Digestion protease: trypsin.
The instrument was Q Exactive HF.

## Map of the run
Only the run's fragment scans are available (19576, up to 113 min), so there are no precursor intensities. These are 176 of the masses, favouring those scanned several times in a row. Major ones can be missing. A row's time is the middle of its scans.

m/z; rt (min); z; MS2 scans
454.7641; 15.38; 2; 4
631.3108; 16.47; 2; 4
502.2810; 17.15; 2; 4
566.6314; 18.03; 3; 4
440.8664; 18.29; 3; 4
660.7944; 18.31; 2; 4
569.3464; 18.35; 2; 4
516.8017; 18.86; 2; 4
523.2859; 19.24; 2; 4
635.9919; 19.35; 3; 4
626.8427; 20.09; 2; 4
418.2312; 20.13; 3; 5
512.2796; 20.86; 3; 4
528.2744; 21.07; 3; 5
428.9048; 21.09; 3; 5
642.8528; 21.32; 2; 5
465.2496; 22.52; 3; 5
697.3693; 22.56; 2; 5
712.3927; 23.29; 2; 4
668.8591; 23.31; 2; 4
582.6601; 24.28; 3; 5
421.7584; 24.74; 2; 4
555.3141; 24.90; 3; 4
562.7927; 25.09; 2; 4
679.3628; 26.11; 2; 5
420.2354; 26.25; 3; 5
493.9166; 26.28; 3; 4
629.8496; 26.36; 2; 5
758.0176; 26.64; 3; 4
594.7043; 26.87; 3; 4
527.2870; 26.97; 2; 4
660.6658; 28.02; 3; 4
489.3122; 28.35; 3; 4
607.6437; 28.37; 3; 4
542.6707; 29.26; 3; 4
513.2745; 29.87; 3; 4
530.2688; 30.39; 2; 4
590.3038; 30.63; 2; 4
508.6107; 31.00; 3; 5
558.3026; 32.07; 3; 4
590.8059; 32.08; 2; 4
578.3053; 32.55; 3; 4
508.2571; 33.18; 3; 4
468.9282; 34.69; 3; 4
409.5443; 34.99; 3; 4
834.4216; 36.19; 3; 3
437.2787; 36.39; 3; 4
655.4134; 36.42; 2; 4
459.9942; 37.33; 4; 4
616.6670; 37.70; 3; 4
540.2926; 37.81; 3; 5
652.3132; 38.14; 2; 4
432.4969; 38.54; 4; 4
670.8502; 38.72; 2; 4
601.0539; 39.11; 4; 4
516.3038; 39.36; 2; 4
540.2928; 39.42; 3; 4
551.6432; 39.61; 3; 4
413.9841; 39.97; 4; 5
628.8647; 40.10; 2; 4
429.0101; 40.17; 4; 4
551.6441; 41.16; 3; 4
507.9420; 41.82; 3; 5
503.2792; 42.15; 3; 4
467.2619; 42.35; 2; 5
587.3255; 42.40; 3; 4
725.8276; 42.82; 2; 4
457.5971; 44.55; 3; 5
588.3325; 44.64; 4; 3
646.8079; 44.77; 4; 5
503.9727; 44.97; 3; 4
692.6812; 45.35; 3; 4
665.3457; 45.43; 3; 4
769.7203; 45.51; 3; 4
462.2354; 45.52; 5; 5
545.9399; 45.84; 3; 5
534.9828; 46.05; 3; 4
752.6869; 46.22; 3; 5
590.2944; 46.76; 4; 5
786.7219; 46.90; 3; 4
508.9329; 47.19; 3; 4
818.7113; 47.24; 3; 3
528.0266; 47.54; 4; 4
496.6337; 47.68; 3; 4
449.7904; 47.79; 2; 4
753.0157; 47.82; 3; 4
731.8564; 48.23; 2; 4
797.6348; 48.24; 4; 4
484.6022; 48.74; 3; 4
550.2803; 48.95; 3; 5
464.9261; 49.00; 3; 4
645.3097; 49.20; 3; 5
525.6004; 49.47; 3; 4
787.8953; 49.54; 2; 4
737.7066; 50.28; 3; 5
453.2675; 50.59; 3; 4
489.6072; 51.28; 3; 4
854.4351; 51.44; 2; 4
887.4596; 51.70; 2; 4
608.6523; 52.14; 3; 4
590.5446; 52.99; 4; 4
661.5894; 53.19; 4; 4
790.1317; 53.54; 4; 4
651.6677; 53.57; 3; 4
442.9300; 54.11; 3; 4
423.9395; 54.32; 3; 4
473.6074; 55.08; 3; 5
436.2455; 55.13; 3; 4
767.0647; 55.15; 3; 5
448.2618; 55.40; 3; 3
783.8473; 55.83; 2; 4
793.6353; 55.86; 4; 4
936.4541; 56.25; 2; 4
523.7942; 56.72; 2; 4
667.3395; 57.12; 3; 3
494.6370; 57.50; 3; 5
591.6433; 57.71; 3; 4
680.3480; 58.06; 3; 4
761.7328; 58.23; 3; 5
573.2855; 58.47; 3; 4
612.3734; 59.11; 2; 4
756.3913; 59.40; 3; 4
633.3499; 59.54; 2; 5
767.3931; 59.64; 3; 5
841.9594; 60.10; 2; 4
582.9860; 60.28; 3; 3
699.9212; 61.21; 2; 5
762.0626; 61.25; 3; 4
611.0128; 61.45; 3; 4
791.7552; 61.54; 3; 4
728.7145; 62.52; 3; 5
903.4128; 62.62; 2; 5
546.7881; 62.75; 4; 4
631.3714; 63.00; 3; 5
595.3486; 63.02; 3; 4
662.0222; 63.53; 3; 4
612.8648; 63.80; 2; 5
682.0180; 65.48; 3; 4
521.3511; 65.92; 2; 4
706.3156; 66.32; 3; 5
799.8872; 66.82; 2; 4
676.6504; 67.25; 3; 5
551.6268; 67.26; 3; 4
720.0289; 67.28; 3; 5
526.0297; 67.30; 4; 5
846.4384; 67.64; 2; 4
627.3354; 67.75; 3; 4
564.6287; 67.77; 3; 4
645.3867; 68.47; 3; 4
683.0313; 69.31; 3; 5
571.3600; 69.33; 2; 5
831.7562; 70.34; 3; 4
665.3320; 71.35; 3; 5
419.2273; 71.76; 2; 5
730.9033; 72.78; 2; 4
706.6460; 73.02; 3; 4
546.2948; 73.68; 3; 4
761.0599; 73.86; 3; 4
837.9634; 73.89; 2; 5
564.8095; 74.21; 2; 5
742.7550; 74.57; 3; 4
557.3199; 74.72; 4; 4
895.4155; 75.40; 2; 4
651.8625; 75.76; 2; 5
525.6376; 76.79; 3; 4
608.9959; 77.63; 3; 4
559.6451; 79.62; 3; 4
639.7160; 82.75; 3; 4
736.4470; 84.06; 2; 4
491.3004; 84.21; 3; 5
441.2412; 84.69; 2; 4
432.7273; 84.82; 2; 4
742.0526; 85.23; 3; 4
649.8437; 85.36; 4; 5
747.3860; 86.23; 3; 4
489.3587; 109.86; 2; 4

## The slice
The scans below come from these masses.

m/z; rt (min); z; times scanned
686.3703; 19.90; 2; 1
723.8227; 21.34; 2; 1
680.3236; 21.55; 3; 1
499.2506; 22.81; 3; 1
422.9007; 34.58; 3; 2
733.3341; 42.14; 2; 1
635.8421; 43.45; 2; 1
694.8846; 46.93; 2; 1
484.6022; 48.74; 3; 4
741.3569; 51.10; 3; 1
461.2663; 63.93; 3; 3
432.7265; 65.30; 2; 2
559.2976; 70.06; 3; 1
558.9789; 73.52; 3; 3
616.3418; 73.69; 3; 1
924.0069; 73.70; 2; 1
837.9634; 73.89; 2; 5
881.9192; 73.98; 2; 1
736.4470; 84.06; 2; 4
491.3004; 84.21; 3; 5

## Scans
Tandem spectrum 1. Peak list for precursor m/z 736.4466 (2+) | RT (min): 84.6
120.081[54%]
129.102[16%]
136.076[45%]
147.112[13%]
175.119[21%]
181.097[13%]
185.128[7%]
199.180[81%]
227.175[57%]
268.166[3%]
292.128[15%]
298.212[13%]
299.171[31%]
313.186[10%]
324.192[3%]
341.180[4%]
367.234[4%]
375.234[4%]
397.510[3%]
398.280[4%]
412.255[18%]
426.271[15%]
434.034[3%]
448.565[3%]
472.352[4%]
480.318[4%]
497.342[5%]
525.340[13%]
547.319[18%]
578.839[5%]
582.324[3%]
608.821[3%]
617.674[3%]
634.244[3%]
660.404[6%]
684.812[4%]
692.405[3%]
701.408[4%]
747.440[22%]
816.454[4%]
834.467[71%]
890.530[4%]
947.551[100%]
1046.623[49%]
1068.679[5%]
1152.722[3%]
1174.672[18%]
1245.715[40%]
Sequences that fit: {"LIAQVISSLTASLR": "99%"}
Peak annotations: y1 = 175.119, y3 = 375.234, y5 = 547.319, y6 = 660.404, y7 = 747.440, y8 = 834.467, y9 = 947.551, y10 = 1046.623, y11 = 1174.672, y12 = 1245.715, b2 = 227.175, b3 = 298.212, b4 = 426.271, b5 = 525.340, y8-H2O = 816.454, y11-H2O 2+ = 578.839, a2 = 199.180, a5 = 497.342, int(IA) = 185.128, int(AQV) = 299.171, int(IAQ) = 313.186, int(IAQV) = 412.255

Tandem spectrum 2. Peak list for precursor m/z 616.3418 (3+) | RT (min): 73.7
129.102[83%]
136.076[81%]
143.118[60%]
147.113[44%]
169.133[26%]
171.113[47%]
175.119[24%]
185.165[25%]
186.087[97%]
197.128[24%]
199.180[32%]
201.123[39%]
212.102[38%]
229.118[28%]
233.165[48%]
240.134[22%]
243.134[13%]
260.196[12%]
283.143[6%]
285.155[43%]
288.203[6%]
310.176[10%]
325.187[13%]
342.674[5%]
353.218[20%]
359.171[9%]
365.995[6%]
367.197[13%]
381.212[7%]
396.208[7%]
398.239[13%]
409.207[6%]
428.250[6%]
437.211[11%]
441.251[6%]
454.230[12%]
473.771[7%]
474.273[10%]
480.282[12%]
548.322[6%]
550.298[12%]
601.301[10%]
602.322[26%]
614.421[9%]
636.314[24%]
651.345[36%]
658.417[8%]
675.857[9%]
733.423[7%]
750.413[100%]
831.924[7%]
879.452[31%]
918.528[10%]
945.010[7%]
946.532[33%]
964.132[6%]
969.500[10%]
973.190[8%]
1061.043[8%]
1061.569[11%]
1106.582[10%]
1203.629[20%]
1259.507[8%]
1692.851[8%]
Sequences that fit: {"ANVLVFPNLEVGNIGYK": "99%"}
Peak annotations: y1 = 147.113, y2 = 310.176, y3 = 367.197, y4 = 480.282, y6 = 651.345, y7 = 750.413, y8 = 879.452, y10 = 1106.582, y11 = 1203.629, y11 2+ = 602.322, y12 2+ = 675.857, b2 = 186.087, b3 = 285.155, b4 = 398.239, y1-H2O = 129.102, b4-NH3 = 381.212, int(PNL) = 325.187, int(FPN) = 359.171, int(PNLE) = 454.230, Imm-Y = 136.076

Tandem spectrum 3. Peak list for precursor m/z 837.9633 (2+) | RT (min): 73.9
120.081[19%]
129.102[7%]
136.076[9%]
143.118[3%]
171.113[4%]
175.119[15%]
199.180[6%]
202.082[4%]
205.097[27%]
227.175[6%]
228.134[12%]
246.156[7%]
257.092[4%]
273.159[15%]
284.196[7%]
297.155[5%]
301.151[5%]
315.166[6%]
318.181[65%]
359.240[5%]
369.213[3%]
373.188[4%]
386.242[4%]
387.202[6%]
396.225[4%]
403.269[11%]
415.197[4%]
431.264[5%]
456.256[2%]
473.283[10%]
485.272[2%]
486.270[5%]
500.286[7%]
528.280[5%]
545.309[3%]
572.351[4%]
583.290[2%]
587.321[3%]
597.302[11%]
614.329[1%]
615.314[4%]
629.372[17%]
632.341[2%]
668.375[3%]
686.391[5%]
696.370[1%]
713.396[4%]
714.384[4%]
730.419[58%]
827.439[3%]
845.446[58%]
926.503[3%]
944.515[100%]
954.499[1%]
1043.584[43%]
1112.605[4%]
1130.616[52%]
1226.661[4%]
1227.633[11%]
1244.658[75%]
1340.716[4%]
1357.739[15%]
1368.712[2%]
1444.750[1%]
Sequences that fit: {"FGLLNSVVDTGVNLAR": "99%"}
Peak annotations: y1 = 175.119, y2 = 246.156, y3 = 359.240, y4 = 473.283, y5 = 572.351, y6 = 629.372, y7 = 730.419, y8 = 845.446, y9 = 944.515, y10 = 1043.584, y11 = 1130.616, y12 = 1244.658, y13 = 1357.739, b2 = 205.097, b3 = 318.181, b4 = 431.264, b5 = 545.309, b6 = 632.341, y4-NH3 = 456.256, y8-H2O = 827.439, y9-H2O = 926.503, y11-H2O = 1112.605, y12-NH3 = 1227.633, y13-NH3 = 1340.716, b5-NH3 = 528.280, b6-H2O = 614.329, b6-NH3 = 615.314, b7-H2O = 713.396, b7-NH3 = 714.384, a4 = 403.269, int(GL-CO) = 143.118, int(GL) = 171.113, int(LL-CO) = 199.180, int(NS) = 202.082, int(LL) = 227.175, int(LN) = 228.134, int(GLL) = 284.196, int(LNS-H2O) = 297.155, int(NSV) = 301.151, int(LNS) = 315.166, Imm-F = 120.081

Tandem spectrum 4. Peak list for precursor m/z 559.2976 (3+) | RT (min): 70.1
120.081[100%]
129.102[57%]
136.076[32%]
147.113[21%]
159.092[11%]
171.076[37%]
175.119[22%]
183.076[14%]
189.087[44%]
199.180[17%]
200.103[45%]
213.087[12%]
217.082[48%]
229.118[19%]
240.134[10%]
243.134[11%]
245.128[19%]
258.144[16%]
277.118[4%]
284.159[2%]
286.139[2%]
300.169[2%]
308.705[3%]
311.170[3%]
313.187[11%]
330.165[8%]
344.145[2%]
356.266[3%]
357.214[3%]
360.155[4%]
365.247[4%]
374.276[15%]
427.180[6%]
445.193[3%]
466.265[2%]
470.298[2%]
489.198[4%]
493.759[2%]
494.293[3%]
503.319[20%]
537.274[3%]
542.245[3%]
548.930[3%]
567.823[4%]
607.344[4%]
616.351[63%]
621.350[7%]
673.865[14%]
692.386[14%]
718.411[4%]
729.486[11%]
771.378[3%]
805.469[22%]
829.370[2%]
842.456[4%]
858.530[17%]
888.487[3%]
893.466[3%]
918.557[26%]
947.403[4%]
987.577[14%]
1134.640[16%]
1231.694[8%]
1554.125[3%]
Sequences that fit: {"TDIDPFEEIIEKVK": "99%"}
Peak annotations: y1 = 147.113, y3 = 374.276, y4 = 503.319, y5 2+ = 308.705, y6 = 729.486, y6 2+ = 365.247, y7 = 858.530, y8 = 987.577, y8 2+ = 494.293, y9 = 1134.640, y9 2+ = 567.823, y10 = 1231.694, y10 2+ = 616.351, y11 2+ = 673.865, b2 = 217.082, b3 = 330.165, b4 = 445.193, b5 = 542.245, b8 = 947.403, y1-H2O = 129.102, y3-H2O = 356.266, y10-H2O 2+ = 607.344, b4-H2O = 427.180, a2 = 189.087, int(DP) = 213.087, int(DI) = 229.118, int(EK-H2O) = 240.134, int(EI) = 243.134, int(PF) = 245.128, int(EK) = 258.144, int(FE) = 277.118, int(DID) = 344.145, int(EKV) = 357.214, int(DPF) = 360.155, int(IEKV) = 470.298, int(DPFE) = 489.198, Imm-F = 120.081

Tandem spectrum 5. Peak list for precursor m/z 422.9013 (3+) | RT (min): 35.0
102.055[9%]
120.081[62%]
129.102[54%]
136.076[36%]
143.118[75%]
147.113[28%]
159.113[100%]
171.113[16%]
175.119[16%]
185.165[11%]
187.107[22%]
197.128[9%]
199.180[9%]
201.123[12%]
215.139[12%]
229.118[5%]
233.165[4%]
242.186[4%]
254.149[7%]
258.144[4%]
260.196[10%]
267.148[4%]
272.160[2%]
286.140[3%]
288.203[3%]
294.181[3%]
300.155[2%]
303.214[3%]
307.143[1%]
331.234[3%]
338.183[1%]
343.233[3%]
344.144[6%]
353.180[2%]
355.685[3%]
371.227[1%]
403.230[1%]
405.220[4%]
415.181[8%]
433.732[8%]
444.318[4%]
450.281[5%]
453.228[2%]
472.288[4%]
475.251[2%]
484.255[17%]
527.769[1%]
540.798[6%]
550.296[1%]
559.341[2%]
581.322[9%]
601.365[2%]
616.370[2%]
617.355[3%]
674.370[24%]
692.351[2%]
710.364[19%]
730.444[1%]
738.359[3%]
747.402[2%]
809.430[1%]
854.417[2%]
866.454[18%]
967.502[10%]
Sequences that fit: {"SVITGVEMFRK": "99%"}
Peak annotations: y1 = 147.113, y2 = 303.214, y3 = 450.281, y4 = 581.322, y5 = 710.364, y5 2+ = 355.685, y6 = 809.430, y6 2+ = 405.220, y7 = 866.454, y7 2+ = 433.732, y8 = 967.502, y8 2+ = 484.255, y9 2+ = 540.798, b2 = 187.107, y1-H2O = 129.102, y5-H2O = 692.351, y8-H2O 2+ = 475.251, a2 = 159.113, int(IT-H2O) = 197.128, int(VE-CO) = 201.123, int(IT) = 215.139, int(VE) = 229.118, int(ITG-H2O) = 254.149, int(TGV) = 258.144, int(ITG) = 272.160, int(GVE) = 286.140, int(VITG) = 371.227, Imm-E = 102.055, Imm-F = 120.081

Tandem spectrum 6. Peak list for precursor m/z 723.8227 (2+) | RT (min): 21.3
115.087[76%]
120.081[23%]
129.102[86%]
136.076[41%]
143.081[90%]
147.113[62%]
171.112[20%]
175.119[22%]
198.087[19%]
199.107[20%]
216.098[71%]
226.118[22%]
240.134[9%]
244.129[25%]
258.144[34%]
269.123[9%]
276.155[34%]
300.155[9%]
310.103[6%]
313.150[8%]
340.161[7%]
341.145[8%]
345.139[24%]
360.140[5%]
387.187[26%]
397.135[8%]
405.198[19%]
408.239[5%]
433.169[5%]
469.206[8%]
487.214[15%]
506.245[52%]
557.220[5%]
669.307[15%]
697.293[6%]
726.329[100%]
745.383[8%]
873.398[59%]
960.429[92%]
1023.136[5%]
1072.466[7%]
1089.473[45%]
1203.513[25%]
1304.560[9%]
Sequences that fit: {"AATNESFGYTEEK": "75%"}
Peak annotations: y1 = 147.113, y2 = 276.155, y3 = 405.198, y4 = 506.245, y5 = 669.307, y6 = 726.329, y7 = 873.398, y8 = 960.429, y9 = 1089.473, y10 = 1203.513, y11 = 1304.560, b2 = 143.081, b3 = 244.129, b5 = 487.214, y1-H2O = 129.102, y2-H2O = 258.144, y3-H2O = 387.187, b3-H2O = 226.118, b4-H2O = 340.161, b4-NH3 = 341.145, b5-H2O = 469.206, b6-NH3 = 557.220, a2 = 115.087, int(TN-H2O) = 198.087, int(TN) = 216.098, int(TNE) = 345.139, int(TEE) = 360.140, Imm-F = 120.081, Imm-Y = 136.076

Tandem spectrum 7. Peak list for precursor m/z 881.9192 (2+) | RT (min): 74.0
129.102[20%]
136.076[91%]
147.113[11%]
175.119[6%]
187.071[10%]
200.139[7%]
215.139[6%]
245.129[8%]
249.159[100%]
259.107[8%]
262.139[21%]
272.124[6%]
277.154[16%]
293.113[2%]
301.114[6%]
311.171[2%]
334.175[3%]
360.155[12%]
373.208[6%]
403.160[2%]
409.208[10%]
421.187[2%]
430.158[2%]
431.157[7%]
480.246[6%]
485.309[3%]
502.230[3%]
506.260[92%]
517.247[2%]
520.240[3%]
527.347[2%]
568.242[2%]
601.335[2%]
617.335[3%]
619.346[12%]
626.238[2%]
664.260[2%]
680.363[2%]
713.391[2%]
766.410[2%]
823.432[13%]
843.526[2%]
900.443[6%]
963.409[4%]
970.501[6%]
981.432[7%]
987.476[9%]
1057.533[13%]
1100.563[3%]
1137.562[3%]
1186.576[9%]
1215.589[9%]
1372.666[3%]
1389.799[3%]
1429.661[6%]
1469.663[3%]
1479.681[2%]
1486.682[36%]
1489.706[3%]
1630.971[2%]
Sequences that fit: {"YIGGGEESFGFLPFDK": "98%"}
Peak annotations: y1 = 147.113, y2 = 262.139, y3 = 409.208, y4 = 506.260, y5 = 619.346, y6 = 766.410, y7 = 823.432, y8 = 970.501, y9 = 1057.533, y10 = 1186.576, y13 = 1429.661, y14 = 1486.682, b2 = 277.154, b3 = 334.175, y1-H2O = 129.102, y5-H2O = 601.335, y14-NH3 = 1469.663, a2 = 249.159, int(GE) = 187.071, int(PF) = 245.129, int(GGGE) = 301.114, int(PFD) = 360.155, Imm-Y = 136.076

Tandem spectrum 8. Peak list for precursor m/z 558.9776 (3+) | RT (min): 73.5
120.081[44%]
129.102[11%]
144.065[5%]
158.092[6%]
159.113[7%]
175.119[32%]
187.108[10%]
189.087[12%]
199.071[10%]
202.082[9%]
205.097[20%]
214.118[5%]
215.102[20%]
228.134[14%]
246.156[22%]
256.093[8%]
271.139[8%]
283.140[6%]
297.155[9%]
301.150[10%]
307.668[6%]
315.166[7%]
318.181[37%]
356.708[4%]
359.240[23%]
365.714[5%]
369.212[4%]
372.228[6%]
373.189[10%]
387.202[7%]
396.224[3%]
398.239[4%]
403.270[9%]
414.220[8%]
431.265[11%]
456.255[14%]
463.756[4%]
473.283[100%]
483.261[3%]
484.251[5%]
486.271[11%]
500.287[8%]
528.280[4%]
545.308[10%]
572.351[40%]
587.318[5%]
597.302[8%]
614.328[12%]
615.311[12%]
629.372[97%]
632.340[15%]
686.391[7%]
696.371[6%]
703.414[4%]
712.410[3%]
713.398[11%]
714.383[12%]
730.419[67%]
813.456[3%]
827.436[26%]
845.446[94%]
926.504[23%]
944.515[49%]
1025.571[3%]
Same neutral mass as scan 3, at another charge and at about the same time. Shared peaks include that scan's y2, y3, y4, y5, y6, y7, y8 and y9.
Sequences that fit: {"FGLLNSVVDTGVNLAR": "99%"}
Peak annotations: y1 = 175.119, y2 = 246.156, y3 = 359.240, y4 = 473.283, y5 = 572.351, y6 = 629.372, y7 = 730.419, y7 2+ = 365.714, y8 = 845.446, y9 = 944.515, b2 = 205.097, b3 = 318.181, b4 = 431.265, b5 = 545.308, b6 = 632.340, y1-NH3 = 158.092, y4-NH3 = 456.255, y7-H2O = 712.410, y7-H2O 2+ = 356.708, y8-H2O = 827.436, y8-H2O 2+ = 414.220, y9-H2O = 926.504, y9-H2O 2+ = 463.756, y10-H2O = 1025.571, b5-NH3 = 528.280, b6-H2O = 614.328, b6-NH3 = 615.311, b7-H2O = 713.398, b7-NH3 = 714.383, b8-NH3 = 813.456, a4 = 403.270, int(SV-CO) = 159.113, int(SV) = 187.108, int(NS) = 202.082, int(VN) = 214.118, int(VD) = 215.102, int(LN) = 228.134, int(GVN) = 271.139, int(NSV-H2O) = 283.140, int(LNS-H2O) = 297.155, int(NSV) = 301.150, int(LNS) = 315.166, int(GLLN) = 398.239, Imm-F = 120.081

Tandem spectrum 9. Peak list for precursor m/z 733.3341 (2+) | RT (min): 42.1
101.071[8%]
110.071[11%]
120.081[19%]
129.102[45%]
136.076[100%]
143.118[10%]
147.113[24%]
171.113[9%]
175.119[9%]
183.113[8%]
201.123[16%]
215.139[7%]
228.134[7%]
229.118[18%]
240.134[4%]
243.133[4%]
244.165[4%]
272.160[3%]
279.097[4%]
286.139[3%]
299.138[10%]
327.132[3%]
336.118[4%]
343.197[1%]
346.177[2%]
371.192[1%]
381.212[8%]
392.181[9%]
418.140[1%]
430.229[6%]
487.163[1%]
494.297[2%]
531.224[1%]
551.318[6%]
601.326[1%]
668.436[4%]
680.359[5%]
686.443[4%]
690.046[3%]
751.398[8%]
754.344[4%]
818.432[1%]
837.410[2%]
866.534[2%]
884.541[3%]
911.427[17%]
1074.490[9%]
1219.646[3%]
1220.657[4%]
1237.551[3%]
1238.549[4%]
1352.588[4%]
Sequences that fit: {"IDYYC[Carbamidomethyl]AEGLYAK": "90%"}
Peak annotations: y1 = 147.113, y3 = 381.212, y4 = 494.297, y5 = 551.318, y6 = 680.359, y7 = 751.398, y8 = 911.427, y9 = 1074.490, y10 = 1237.551, y11 = 1352.588, b2 = 229.118, b3 = 392.181, y1-H2O = 129.102, a2 = 201.123, int(GL-CO) = 143.118, int(GL) = 171.113, int(DY) = 279.097, int(YY-CO) = 299.138, int(YY) = 327.132, int(AEGL) = 371.192, int(C[Carbamidomethyl]AEG) = 418.140, int(YYC[Carbamidomethyl]) = 487.163, Imm-Y = 136.076, y10 iso1 = 1238.549

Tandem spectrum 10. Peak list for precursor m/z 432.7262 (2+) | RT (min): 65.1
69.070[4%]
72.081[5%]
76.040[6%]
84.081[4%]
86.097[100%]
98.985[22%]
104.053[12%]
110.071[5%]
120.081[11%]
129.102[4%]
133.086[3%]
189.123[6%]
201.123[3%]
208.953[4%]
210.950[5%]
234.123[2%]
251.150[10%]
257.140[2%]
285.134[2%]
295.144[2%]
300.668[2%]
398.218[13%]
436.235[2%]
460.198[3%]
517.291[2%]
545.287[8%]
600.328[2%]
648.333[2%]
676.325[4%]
Sequences that fit: {"LHFFMIG": "95%"}
Peak annotations: y1 = 76.040, y2 = 189.123, b2 = 251.150, b3 = 398.218, b4 = 545.287, b5 = 676.325, a4 = 517.291, a5 = 648.333, int(HF-CO) = 257.140, int(HF) = 285.134, int(FF) = 295.144, Imm-L/I = 86.097, Imm-M = 104.053, Imm-H = 110.071, Imm-F = 120.081

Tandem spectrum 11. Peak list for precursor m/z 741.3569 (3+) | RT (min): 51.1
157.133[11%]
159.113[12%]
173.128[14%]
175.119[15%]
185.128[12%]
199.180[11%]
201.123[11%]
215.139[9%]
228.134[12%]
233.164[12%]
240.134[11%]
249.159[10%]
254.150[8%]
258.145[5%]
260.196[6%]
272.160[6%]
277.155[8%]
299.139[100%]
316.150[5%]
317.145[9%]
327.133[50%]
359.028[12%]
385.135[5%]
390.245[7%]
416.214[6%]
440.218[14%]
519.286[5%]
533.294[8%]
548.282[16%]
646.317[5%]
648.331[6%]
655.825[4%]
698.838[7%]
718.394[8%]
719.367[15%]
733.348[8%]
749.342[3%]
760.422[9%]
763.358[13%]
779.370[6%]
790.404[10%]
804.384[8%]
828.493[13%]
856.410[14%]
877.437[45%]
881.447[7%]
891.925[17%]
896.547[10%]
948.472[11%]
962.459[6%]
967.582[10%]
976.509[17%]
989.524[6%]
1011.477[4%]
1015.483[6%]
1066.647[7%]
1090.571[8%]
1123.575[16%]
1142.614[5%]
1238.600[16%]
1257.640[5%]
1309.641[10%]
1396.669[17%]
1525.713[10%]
Sequences that fit: {"YYLASVESADFVSAAEESRK": "99%"}
Peak annotations: y3 = 390.245, y4 = 519.286, y5 = 648.331, y6 = 719.367, y7 = 790.404, y8 = 877.437, y9 = 976.509, y10 = 1123.575, y11 = 1238.600, y12 = 1309.641, y13 = 1396.669, y13 2+ = 698.838, y14 = 1525.713, y14 2+ = 763.358, y16 2+ = 856.410, y17 2+ = 891.925, y18 2+ = 948.472, b2 = 327.133, b3 = 440.218, y12-H2O 2+ = 646.317, y15-NH3 2+ = 804.384, a2 = 299.139, int(LA-CO) = 157.133, int(LA) = 185.128, int(ASV-H2O) = 240.134, int(YL-CO) = 249.159, int(LAS-H2O) = 254.150, int(ASV) = 258.145, int(LAS) = 272.160, int(YL) = 277.155, int(SVE) = 316.150

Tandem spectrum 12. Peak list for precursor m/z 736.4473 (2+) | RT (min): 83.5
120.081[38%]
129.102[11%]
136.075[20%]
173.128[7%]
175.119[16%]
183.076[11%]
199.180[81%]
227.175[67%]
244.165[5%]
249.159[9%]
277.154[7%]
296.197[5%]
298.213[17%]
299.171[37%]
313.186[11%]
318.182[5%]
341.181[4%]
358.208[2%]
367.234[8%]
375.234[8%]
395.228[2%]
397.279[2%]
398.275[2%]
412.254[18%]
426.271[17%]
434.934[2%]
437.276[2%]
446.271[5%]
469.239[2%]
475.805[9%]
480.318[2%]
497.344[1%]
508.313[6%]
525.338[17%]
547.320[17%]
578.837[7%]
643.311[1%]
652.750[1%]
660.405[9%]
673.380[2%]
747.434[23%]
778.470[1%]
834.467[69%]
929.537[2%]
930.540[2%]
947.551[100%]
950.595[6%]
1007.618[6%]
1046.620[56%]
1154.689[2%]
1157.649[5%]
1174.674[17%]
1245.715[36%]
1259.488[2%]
Same precursor as scan 1. Recurring here: that scan's y5, y6, y7, y8, y9, y10, y11 and y12.
Sequences that fit: {"LIAQVISSLTASLR": "99%"}
Peak annotations: y1 = 175.119, y3 = 375.234, y4 = 446.271, y5 = 547.320, y6 = 660.405, y7 = 747.434, y8 = 834.467, y9 = 947.551, y10 = 1046.620, y11 = 1174.674, y12 = 1245.715, b2 = 227.175, b3 = 298.213, b4 = 426.271, b5 = 525.338, y3-NH3 = 358.208, y9-H2O = 929.537, y11-NH3 = 1157.649, y11-H2O 2+ = 578.837, b5-NH3 = 508.313, a2 = 199.180, a4 = 398.275, a5 = 497.344, int(AQV) = 299.171, int(IAQ) = 313.186, int(IAQV) = 412.254, y9-H2O iso1 = 930.540

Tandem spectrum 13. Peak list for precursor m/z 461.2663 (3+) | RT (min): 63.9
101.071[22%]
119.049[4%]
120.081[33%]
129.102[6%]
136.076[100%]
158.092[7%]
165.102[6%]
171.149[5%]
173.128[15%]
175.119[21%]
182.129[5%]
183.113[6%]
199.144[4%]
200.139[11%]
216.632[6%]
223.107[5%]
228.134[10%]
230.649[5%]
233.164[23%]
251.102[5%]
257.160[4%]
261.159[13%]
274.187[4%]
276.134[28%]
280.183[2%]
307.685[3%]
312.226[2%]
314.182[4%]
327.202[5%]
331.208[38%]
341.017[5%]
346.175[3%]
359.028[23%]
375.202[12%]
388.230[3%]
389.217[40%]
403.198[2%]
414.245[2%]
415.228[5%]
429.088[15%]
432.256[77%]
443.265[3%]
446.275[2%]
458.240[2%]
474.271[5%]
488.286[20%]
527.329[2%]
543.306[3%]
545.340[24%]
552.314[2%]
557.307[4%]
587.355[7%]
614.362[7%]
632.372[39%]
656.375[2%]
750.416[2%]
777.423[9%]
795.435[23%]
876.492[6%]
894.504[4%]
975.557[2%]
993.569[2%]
Sequences that fit: {"IFQVVYSLTGVR": "99%"}
Peak annotations: y1 = 175.119, y2 = 274.187, y3 = 331.208, y4 = 432.256, y4 2+ = 216.632, y5 = 545.340, y6 = 632.372, y7 = 795.435, y8 = 894.504, y9 = 993.569, b2 = 261.159, b3 = 389.217, b4 = 488.286, b5 = 587.355, b6 = 750.416, y1-NH3 = 158.092, y2-NH3 = 257.160, y3-NH3 = 314.182, y4-H2O = 414.245, y4-NH3 = 415.228, y5-H2O = 527.329, y6-H2O = 614.362, y6-H2O 2+ = 307.685, y7-H2O = 777.423, y8-H2O = 876.492, y9-H2O = 975.557, y10-H2O 2+ = 552.314, a2 = 233.164, int(VV-CO) = 171.149, int(VV) = 199.144, int(QV-CO) = 200.139, int(YS-CO) = 223.107, int(QV) = 228.134, int(YS) = 251.102, int(FQ) = 276.134, int(QVV) = 327.202, int(FQV) = 375.202, int(FQVV) = 474.271, Imm-Q = 101.071, Imm-F = 120.081, Imm-Y = 136.076

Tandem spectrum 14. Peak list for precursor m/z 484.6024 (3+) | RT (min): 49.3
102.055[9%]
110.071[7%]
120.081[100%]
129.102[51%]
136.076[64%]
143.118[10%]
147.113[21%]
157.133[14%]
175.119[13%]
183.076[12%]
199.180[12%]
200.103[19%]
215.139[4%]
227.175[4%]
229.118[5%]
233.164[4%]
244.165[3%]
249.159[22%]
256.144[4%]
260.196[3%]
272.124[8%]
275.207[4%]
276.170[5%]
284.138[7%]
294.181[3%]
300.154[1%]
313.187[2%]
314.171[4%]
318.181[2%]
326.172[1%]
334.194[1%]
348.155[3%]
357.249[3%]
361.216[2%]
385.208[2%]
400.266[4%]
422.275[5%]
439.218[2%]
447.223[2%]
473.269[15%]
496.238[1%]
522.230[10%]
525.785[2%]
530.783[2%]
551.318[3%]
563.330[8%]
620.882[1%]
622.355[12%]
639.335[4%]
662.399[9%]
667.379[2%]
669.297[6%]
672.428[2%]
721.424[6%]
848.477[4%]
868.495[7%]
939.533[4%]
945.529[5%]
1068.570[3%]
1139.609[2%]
Sequences that fit: {"YIIDPWVYPKR with an M+2 precursor": "95%"}
Peak annotations: y1 = 175.119, y3 = 400.266, y4 = 563.330, y5 = 662.399, y6 = 848.477, y7 = 945.529, y7 2+ = 473.269, y8 2+ = 530.783, a2 = 249.159, int(IDP) = 326.172, Imm-Y = 136.076

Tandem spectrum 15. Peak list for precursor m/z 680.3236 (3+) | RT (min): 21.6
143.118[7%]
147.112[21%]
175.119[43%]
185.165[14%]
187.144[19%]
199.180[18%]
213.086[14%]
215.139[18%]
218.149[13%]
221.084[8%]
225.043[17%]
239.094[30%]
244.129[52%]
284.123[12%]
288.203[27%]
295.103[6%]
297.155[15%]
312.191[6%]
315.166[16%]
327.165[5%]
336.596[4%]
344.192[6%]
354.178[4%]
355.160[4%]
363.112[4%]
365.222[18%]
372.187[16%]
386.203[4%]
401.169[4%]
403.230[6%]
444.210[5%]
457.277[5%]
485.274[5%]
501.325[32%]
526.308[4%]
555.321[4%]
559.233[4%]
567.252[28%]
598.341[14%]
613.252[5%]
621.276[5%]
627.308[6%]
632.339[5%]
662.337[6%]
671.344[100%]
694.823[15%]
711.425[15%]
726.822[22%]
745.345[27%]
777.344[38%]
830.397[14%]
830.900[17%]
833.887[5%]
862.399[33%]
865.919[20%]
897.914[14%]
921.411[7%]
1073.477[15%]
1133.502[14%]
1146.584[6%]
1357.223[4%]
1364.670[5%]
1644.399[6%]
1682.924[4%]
Sequences that fit: {"SGVAGITGGSSDM[Oxidation]RDVENAAK with an M+1 precursor": "90%"}
Peak annotations: y1 = 147.112, y2 = 218.149, y4 = 403.230, y14 2+ = 726.822, y15 2+ = 777.344, y16 2+ = 833.887, y17 2+ = 862.399, y18 2+ = 897.914, b3 = 244.129, b4 = 315.166, b5 = 372.187, b6 = 485.274, y4-NH3 = 386.203, y14-CH4SO 2+ = 694.823, y15-CH4SO 2+ = 745.345, y17-CH4SO 2+ = 830.397, y18-CH4SO 2+ = 865.919, b4-H2O = 297.155, b5-H2O = 354.178, a5 = 344.192, a6 = 457.277, y17-CH4SO 2+ iso1 = 830.900

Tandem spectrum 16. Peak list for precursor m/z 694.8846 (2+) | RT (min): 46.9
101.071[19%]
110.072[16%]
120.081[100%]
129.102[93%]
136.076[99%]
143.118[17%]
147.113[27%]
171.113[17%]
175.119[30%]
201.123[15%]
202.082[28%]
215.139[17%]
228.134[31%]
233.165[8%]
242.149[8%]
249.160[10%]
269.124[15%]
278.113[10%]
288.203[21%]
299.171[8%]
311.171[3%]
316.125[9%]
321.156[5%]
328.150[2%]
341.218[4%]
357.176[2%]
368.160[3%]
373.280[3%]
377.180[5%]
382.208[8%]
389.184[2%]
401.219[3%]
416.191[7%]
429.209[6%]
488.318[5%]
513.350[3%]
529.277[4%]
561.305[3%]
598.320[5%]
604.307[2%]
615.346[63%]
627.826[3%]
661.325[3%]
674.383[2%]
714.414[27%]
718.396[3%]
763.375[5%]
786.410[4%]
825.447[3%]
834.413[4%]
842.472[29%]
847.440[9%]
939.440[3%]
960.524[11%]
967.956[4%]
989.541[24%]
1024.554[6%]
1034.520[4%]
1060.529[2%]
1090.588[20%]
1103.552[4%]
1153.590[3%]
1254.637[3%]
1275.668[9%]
Sequences that fit: {"IGGATFQVPTEIR": "99%"}
Peak annotations: y1 = 175.119, y2 = 288.203, y5 = 615.346, y6 = 714.414, y7 = 842.472, y8 = 989.541, y9 = 1090.588, y12 = 1275.668, b2 = 171.113, b3 = 228.134, b4 = 299.171, y5-NH3 = 598.320, y7-NH3 = 825.447, b5-H2O = 382.208, b6-H2O = 529.277, a2 = 143.118, int(PTE) = 328.150, int(TFQ) = 377.180, Imm-Q = 101.071, Imm-F = 120.081

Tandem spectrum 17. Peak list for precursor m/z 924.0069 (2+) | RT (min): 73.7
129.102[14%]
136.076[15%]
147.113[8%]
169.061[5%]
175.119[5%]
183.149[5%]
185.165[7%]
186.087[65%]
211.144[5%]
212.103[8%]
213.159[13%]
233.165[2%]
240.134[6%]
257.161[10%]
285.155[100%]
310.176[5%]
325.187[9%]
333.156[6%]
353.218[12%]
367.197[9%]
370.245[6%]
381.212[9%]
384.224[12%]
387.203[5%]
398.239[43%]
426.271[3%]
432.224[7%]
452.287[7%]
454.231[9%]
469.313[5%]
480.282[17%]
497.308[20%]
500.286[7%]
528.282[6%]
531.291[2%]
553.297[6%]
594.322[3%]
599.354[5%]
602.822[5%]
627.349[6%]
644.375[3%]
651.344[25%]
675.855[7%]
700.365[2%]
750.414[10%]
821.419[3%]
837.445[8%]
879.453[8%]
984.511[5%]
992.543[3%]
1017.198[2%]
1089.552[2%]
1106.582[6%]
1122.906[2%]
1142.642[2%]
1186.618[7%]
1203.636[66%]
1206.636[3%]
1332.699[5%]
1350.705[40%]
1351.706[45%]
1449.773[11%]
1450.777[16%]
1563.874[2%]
The same neutral mass as scan 2, at another charge and at about the same time. Shared peaks include that scan's y3, y4, y6, y7, y8, y10, y11 and y12 2+.
Sequences that fit: {"ANVLVFPNLEVGNIGYK": "99%"}
Peak annotations: y1 = 147.113, y2 = 310.176, y3 = 367.197, y4 = 480.282, y5 = 594.322, y6 = 651.344, y7 = 750.414, y8 = 879.453, y9 = 992.543, y10 = 1106.582, y11 = 1203.636, y12 = 1350.705, y12 2+ = 675.855, y13 = 1449.773, b2 = 186.087, b3 = 285.155, b4 = 398.239, b5 = 497.308, b6 = 644.375, y1-H2O = 129.102, y10-NH3 = 1089.552, y11-NH3 = 1186.618, y12-H2O = 1332.699, b2-NH3 = 169.061, b4-NH3 = 381.212, b6-NH3 = 627.349, a3 = 257.161, a4 = 370.245, a5 = 469.313, int(VL-CO) = 185.165, int(PN) = 212.103, int(VL) = 213.159, int(PNL) = 325.187, int(VGNI) = 384.224, int(NVLV) = 426.271, int(PNLE) = 454.231, int(PNLEV) = 553.297, Imm-Y = 136.076, y12 iso1 = 1351.706, y13 iso1 = 1450.777

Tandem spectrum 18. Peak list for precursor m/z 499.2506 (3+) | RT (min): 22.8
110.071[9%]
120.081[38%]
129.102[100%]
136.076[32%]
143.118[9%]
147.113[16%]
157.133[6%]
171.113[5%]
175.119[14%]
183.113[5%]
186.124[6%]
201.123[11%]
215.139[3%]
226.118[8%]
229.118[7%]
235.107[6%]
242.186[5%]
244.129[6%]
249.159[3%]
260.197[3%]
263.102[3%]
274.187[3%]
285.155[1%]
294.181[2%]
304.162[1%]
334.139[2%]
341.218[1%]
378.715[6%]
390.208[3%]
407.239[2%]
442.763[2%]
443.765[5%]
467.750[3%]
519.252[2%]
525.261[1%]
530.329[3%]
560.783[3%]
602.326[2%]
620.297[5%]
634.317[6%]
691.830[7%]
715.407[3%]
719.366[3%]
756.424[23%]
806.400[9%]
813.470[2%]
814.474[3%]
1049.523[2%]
Sequences that fit: {"IDFADKSVTENTR": "99%"}
Peak annotations: y1 = 175.119, y3 = 390.208, y4 = 519.252, y5 = 620.297, y6 = 719.366, y7 = 806.400, y8 2+ = 467.750, y9 = 1049.523, y9 2+ = 525.261, y10 2+ = 560.783, y11 2+ = 634.317, y12 2+ = 691.830, b2 = 229.118, a2 = 201.123, int(DFA) = 334.139, Imm-F = 120.081

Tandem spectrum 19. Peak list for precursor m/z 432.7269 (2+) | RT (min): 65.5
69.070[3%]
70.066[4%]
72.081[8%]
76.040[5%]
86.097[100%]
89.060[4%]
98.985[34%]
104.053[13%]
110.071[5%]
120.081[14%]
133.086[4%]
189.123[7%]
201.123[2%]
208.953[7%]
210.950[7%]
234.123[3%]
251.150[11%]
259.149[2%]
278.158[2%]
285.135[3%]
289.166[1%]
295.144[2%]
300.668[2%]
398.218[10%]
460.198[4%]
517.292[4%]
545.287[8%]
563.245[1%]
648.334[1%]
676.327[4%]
The same precursor as scan 10 and at about the same time. The peaks in common include scan 10's b2, b3, b4, b5, y1 and y2.
Sequences that fit: {"LHFFMIG": "95%"}
Peak annotations: y1 = 76.040, y2 = 189.123, b2 = 251.150, b3 = 398.218, b4 = 545.287, b5 = 676.327, a4 = 517.292, a5 = 648.334, int(HF) = 285.135, int(FF) = 295.144, int(HFFM) = 563.245, Imm-L/I = 86.097, Imm-M = 104.053, Imm-H = 110.071, Imm-F = 120.081

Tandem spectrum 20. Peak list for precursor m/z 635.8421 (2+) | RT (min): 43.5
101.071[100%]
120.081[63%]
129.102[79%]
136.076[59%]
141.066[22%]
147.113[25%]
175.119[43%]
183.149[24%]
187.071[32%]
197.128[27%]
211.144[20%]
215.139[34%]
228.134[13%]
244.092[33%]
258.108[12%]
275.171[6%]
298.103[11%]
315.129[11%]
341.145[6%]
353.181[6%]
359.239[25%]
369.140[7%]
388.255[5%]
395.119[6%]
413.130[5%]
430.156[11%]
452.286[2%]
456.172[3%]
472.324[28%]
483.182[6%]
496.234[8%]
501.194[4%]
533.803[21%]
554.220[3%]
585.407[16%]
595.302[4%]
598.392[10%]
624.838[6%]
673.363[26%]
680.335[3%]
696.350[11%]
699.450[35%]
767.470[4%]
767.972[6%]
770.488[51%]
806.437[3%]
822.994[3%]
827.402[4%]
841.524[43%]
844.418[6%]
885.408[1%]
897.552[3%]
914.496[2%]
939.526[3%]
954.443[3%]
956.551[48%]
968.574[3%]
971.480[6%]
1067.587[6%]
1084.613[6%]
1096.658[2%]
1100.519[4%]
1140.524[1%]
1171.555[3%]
Sequences that fit: {"ADQDAANLLLAR": "99%"}
Peak annotations: y1 = 175.119, y3 = 359.239, y4 = 472.324, y5 = 585.407, y6 = 699.450, y7 = 770.488, y8 = 841.524, y9 = 956.551, y10 = 1084.613, b2 = 187.071, b3 = 315.129, b4 = 430.156, b5 = 501.194, y9-NH3 = 939.526, y10-NH3 = 1067.587, y10-H2O 2+ = 533.803, b3-NH3 = 298.103, b4-NH3 = 413.130, b5-H2O = 483.182, b6-H2O = 554.220, int(DAA) = 258.108, Imm-Q = 101.071

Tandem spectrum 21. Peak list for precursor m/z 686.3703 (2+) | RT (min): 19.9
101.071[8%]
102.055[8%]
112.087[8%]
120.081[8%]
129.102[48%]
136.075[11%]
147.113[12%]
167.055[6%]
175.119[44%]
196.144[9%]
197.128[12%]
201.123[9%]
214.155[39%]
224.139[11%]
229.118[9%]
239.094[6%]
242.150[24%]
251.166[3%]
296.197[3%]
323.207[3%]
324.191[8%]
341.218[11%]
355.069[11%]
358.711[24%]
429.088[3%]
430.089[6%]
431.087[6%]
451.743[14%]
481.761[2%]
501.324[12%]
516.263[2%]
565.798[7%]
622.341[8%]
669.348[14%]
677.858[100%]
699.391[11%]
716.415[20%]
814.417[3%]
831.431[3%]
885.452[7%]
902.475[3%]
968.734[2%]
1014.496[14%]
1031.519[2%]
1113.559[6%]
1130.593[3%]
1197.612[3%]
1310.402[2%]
Sequences that fit: {"QLVEADTNGLRR": "99%"}
Peak annotations: y1 = 175.119, y4 = 501.324, y6 = 716.415, y6 2+ = 358.711, y8 = 902.475, y8 2+ = 451.743, y9 = 1031.519, y9 2+ = 516.263, y10 = 1130.593, y10 2+ = 565.798, y11 2+ = 622.341, b2 = 242.150, b3 = 341.218, b11 = 1197.612, y6-NH3 = 699.391, y7-NH3 = 814.417, y8-NH3 = 885.452, y9-NH3 = 1014.496, y10-NH3 = 1113.559, b2-H2O = 224.139, b3-H2O = 323.207, b3-NH3 = 324.191, a1 = 101.071, a2 = 214.155, precursor-NH3 2+ = 677.858, int(VE-CO) = 201.123, int(VE) = 229.118, Imm-E = 102.055, Imm-R-NH3 = 112.087

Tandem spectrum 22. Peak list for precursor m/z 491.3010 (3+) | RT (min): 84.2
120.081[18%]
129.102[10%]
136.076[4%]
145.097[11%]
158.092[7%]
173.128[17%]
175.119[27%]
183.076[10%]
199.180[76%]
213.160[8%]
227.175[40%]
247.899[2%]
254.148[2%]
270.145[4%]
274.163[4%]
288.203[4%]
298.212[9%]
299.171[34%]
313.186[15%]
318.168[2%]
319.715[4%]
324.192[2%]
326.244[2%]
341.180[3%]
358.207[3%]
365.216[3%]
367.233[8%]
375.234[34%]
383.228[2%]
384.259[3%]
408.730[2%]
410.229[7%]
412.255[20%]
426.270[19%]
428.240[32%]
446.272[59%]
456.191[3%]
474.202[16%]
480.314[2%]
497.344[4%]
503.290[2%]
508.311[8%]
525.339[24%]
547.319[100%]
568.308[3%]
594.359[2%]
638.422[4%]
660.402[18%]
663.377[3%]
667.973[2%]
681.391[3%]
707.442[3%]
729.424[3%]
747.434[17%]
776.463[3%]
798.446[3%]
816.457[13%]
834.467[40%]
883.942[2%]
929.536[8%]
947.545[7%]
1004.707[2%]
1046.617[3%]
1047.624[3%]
The same neutral mass as scan 12, in a different charge state. The peaks in common include that scan's y3, y4, y5, y6, y7, y8, y9 and y10.
Sequences that fit: {"LIAQVISSLTASLR": "99%"}
Peak annotations: y1 = 175.119, y2 = 288.203, y3 = 375.234, y4 = 446.272, y5 = 547.319, y5 2+ = 274.163, y6 = 660.402, y7 = 747.434, y8 = 834.467, y9 = 947.545, y10 = 1046.617, b2 = 227.175, b3 = 298.212, b4 = 426.270, b5 = 525.339, b6 = 638.422, y1-NH3 = 158.092, y3-NH3 = 358.207, y7-H2O = 729.424, y7-H2O 2+ = 365.216, y8-H2O = 816.457, y8-H2O 2+ = 408.730, y9-H2O = 929.536, b5-NH3 = 508.311, b7-H2O = 707.442, a2 = 199.180, a5 = 497.344, int(VI) = 213.160, int(AQV) = 299.171, int(IAQ) = 313.186, int(IAQV) = 412.255, y10 iso1 = 1047.624

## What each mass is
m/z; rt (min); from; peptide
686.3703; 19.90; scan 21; QLVEADTNGLRR
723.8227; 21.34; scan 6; AATNESFGYTEEK (uncertain)
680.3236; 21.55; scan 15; SGVAGITGGSSDM[Oxidation]RDVENAAK with an M+1 precursor
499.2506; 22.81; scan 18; IDFADKSVTENTR
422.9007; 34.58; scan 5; SVITGVEMFRK
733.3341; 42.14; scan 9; IDYYC[Carbamidomethyl]AEGLYAK
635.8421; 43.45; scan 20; ADQDAANLLLAR
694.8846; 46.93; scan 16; IGGATFQVPTEIR
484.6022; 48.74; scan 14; YIIDPWVYPKR with an M+2 precursor
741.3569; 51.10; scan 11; YYLASVESADFVSAAEESRK
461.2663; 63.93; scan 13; IFQVVYSLTGVR
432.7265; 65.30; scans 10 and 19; LHFFMIG
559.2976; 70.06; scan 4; TDIDPFEEIIEKVK
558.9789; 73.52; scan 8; FGLLNSVVDTGVNLAR
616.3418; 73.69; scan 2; ANVLVFPNLEVGNIGYK
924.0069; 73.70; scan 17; ANVLVFPNLEVGNIGYK
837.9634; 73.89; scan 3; FGLLNSVVDTGVNLAR
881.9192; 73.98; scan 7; YIGGGEESFGFLPFDK
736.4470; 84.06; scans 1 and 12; LIAQVISSLTASLR
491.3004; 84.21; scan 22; LIAQVISSLTASLR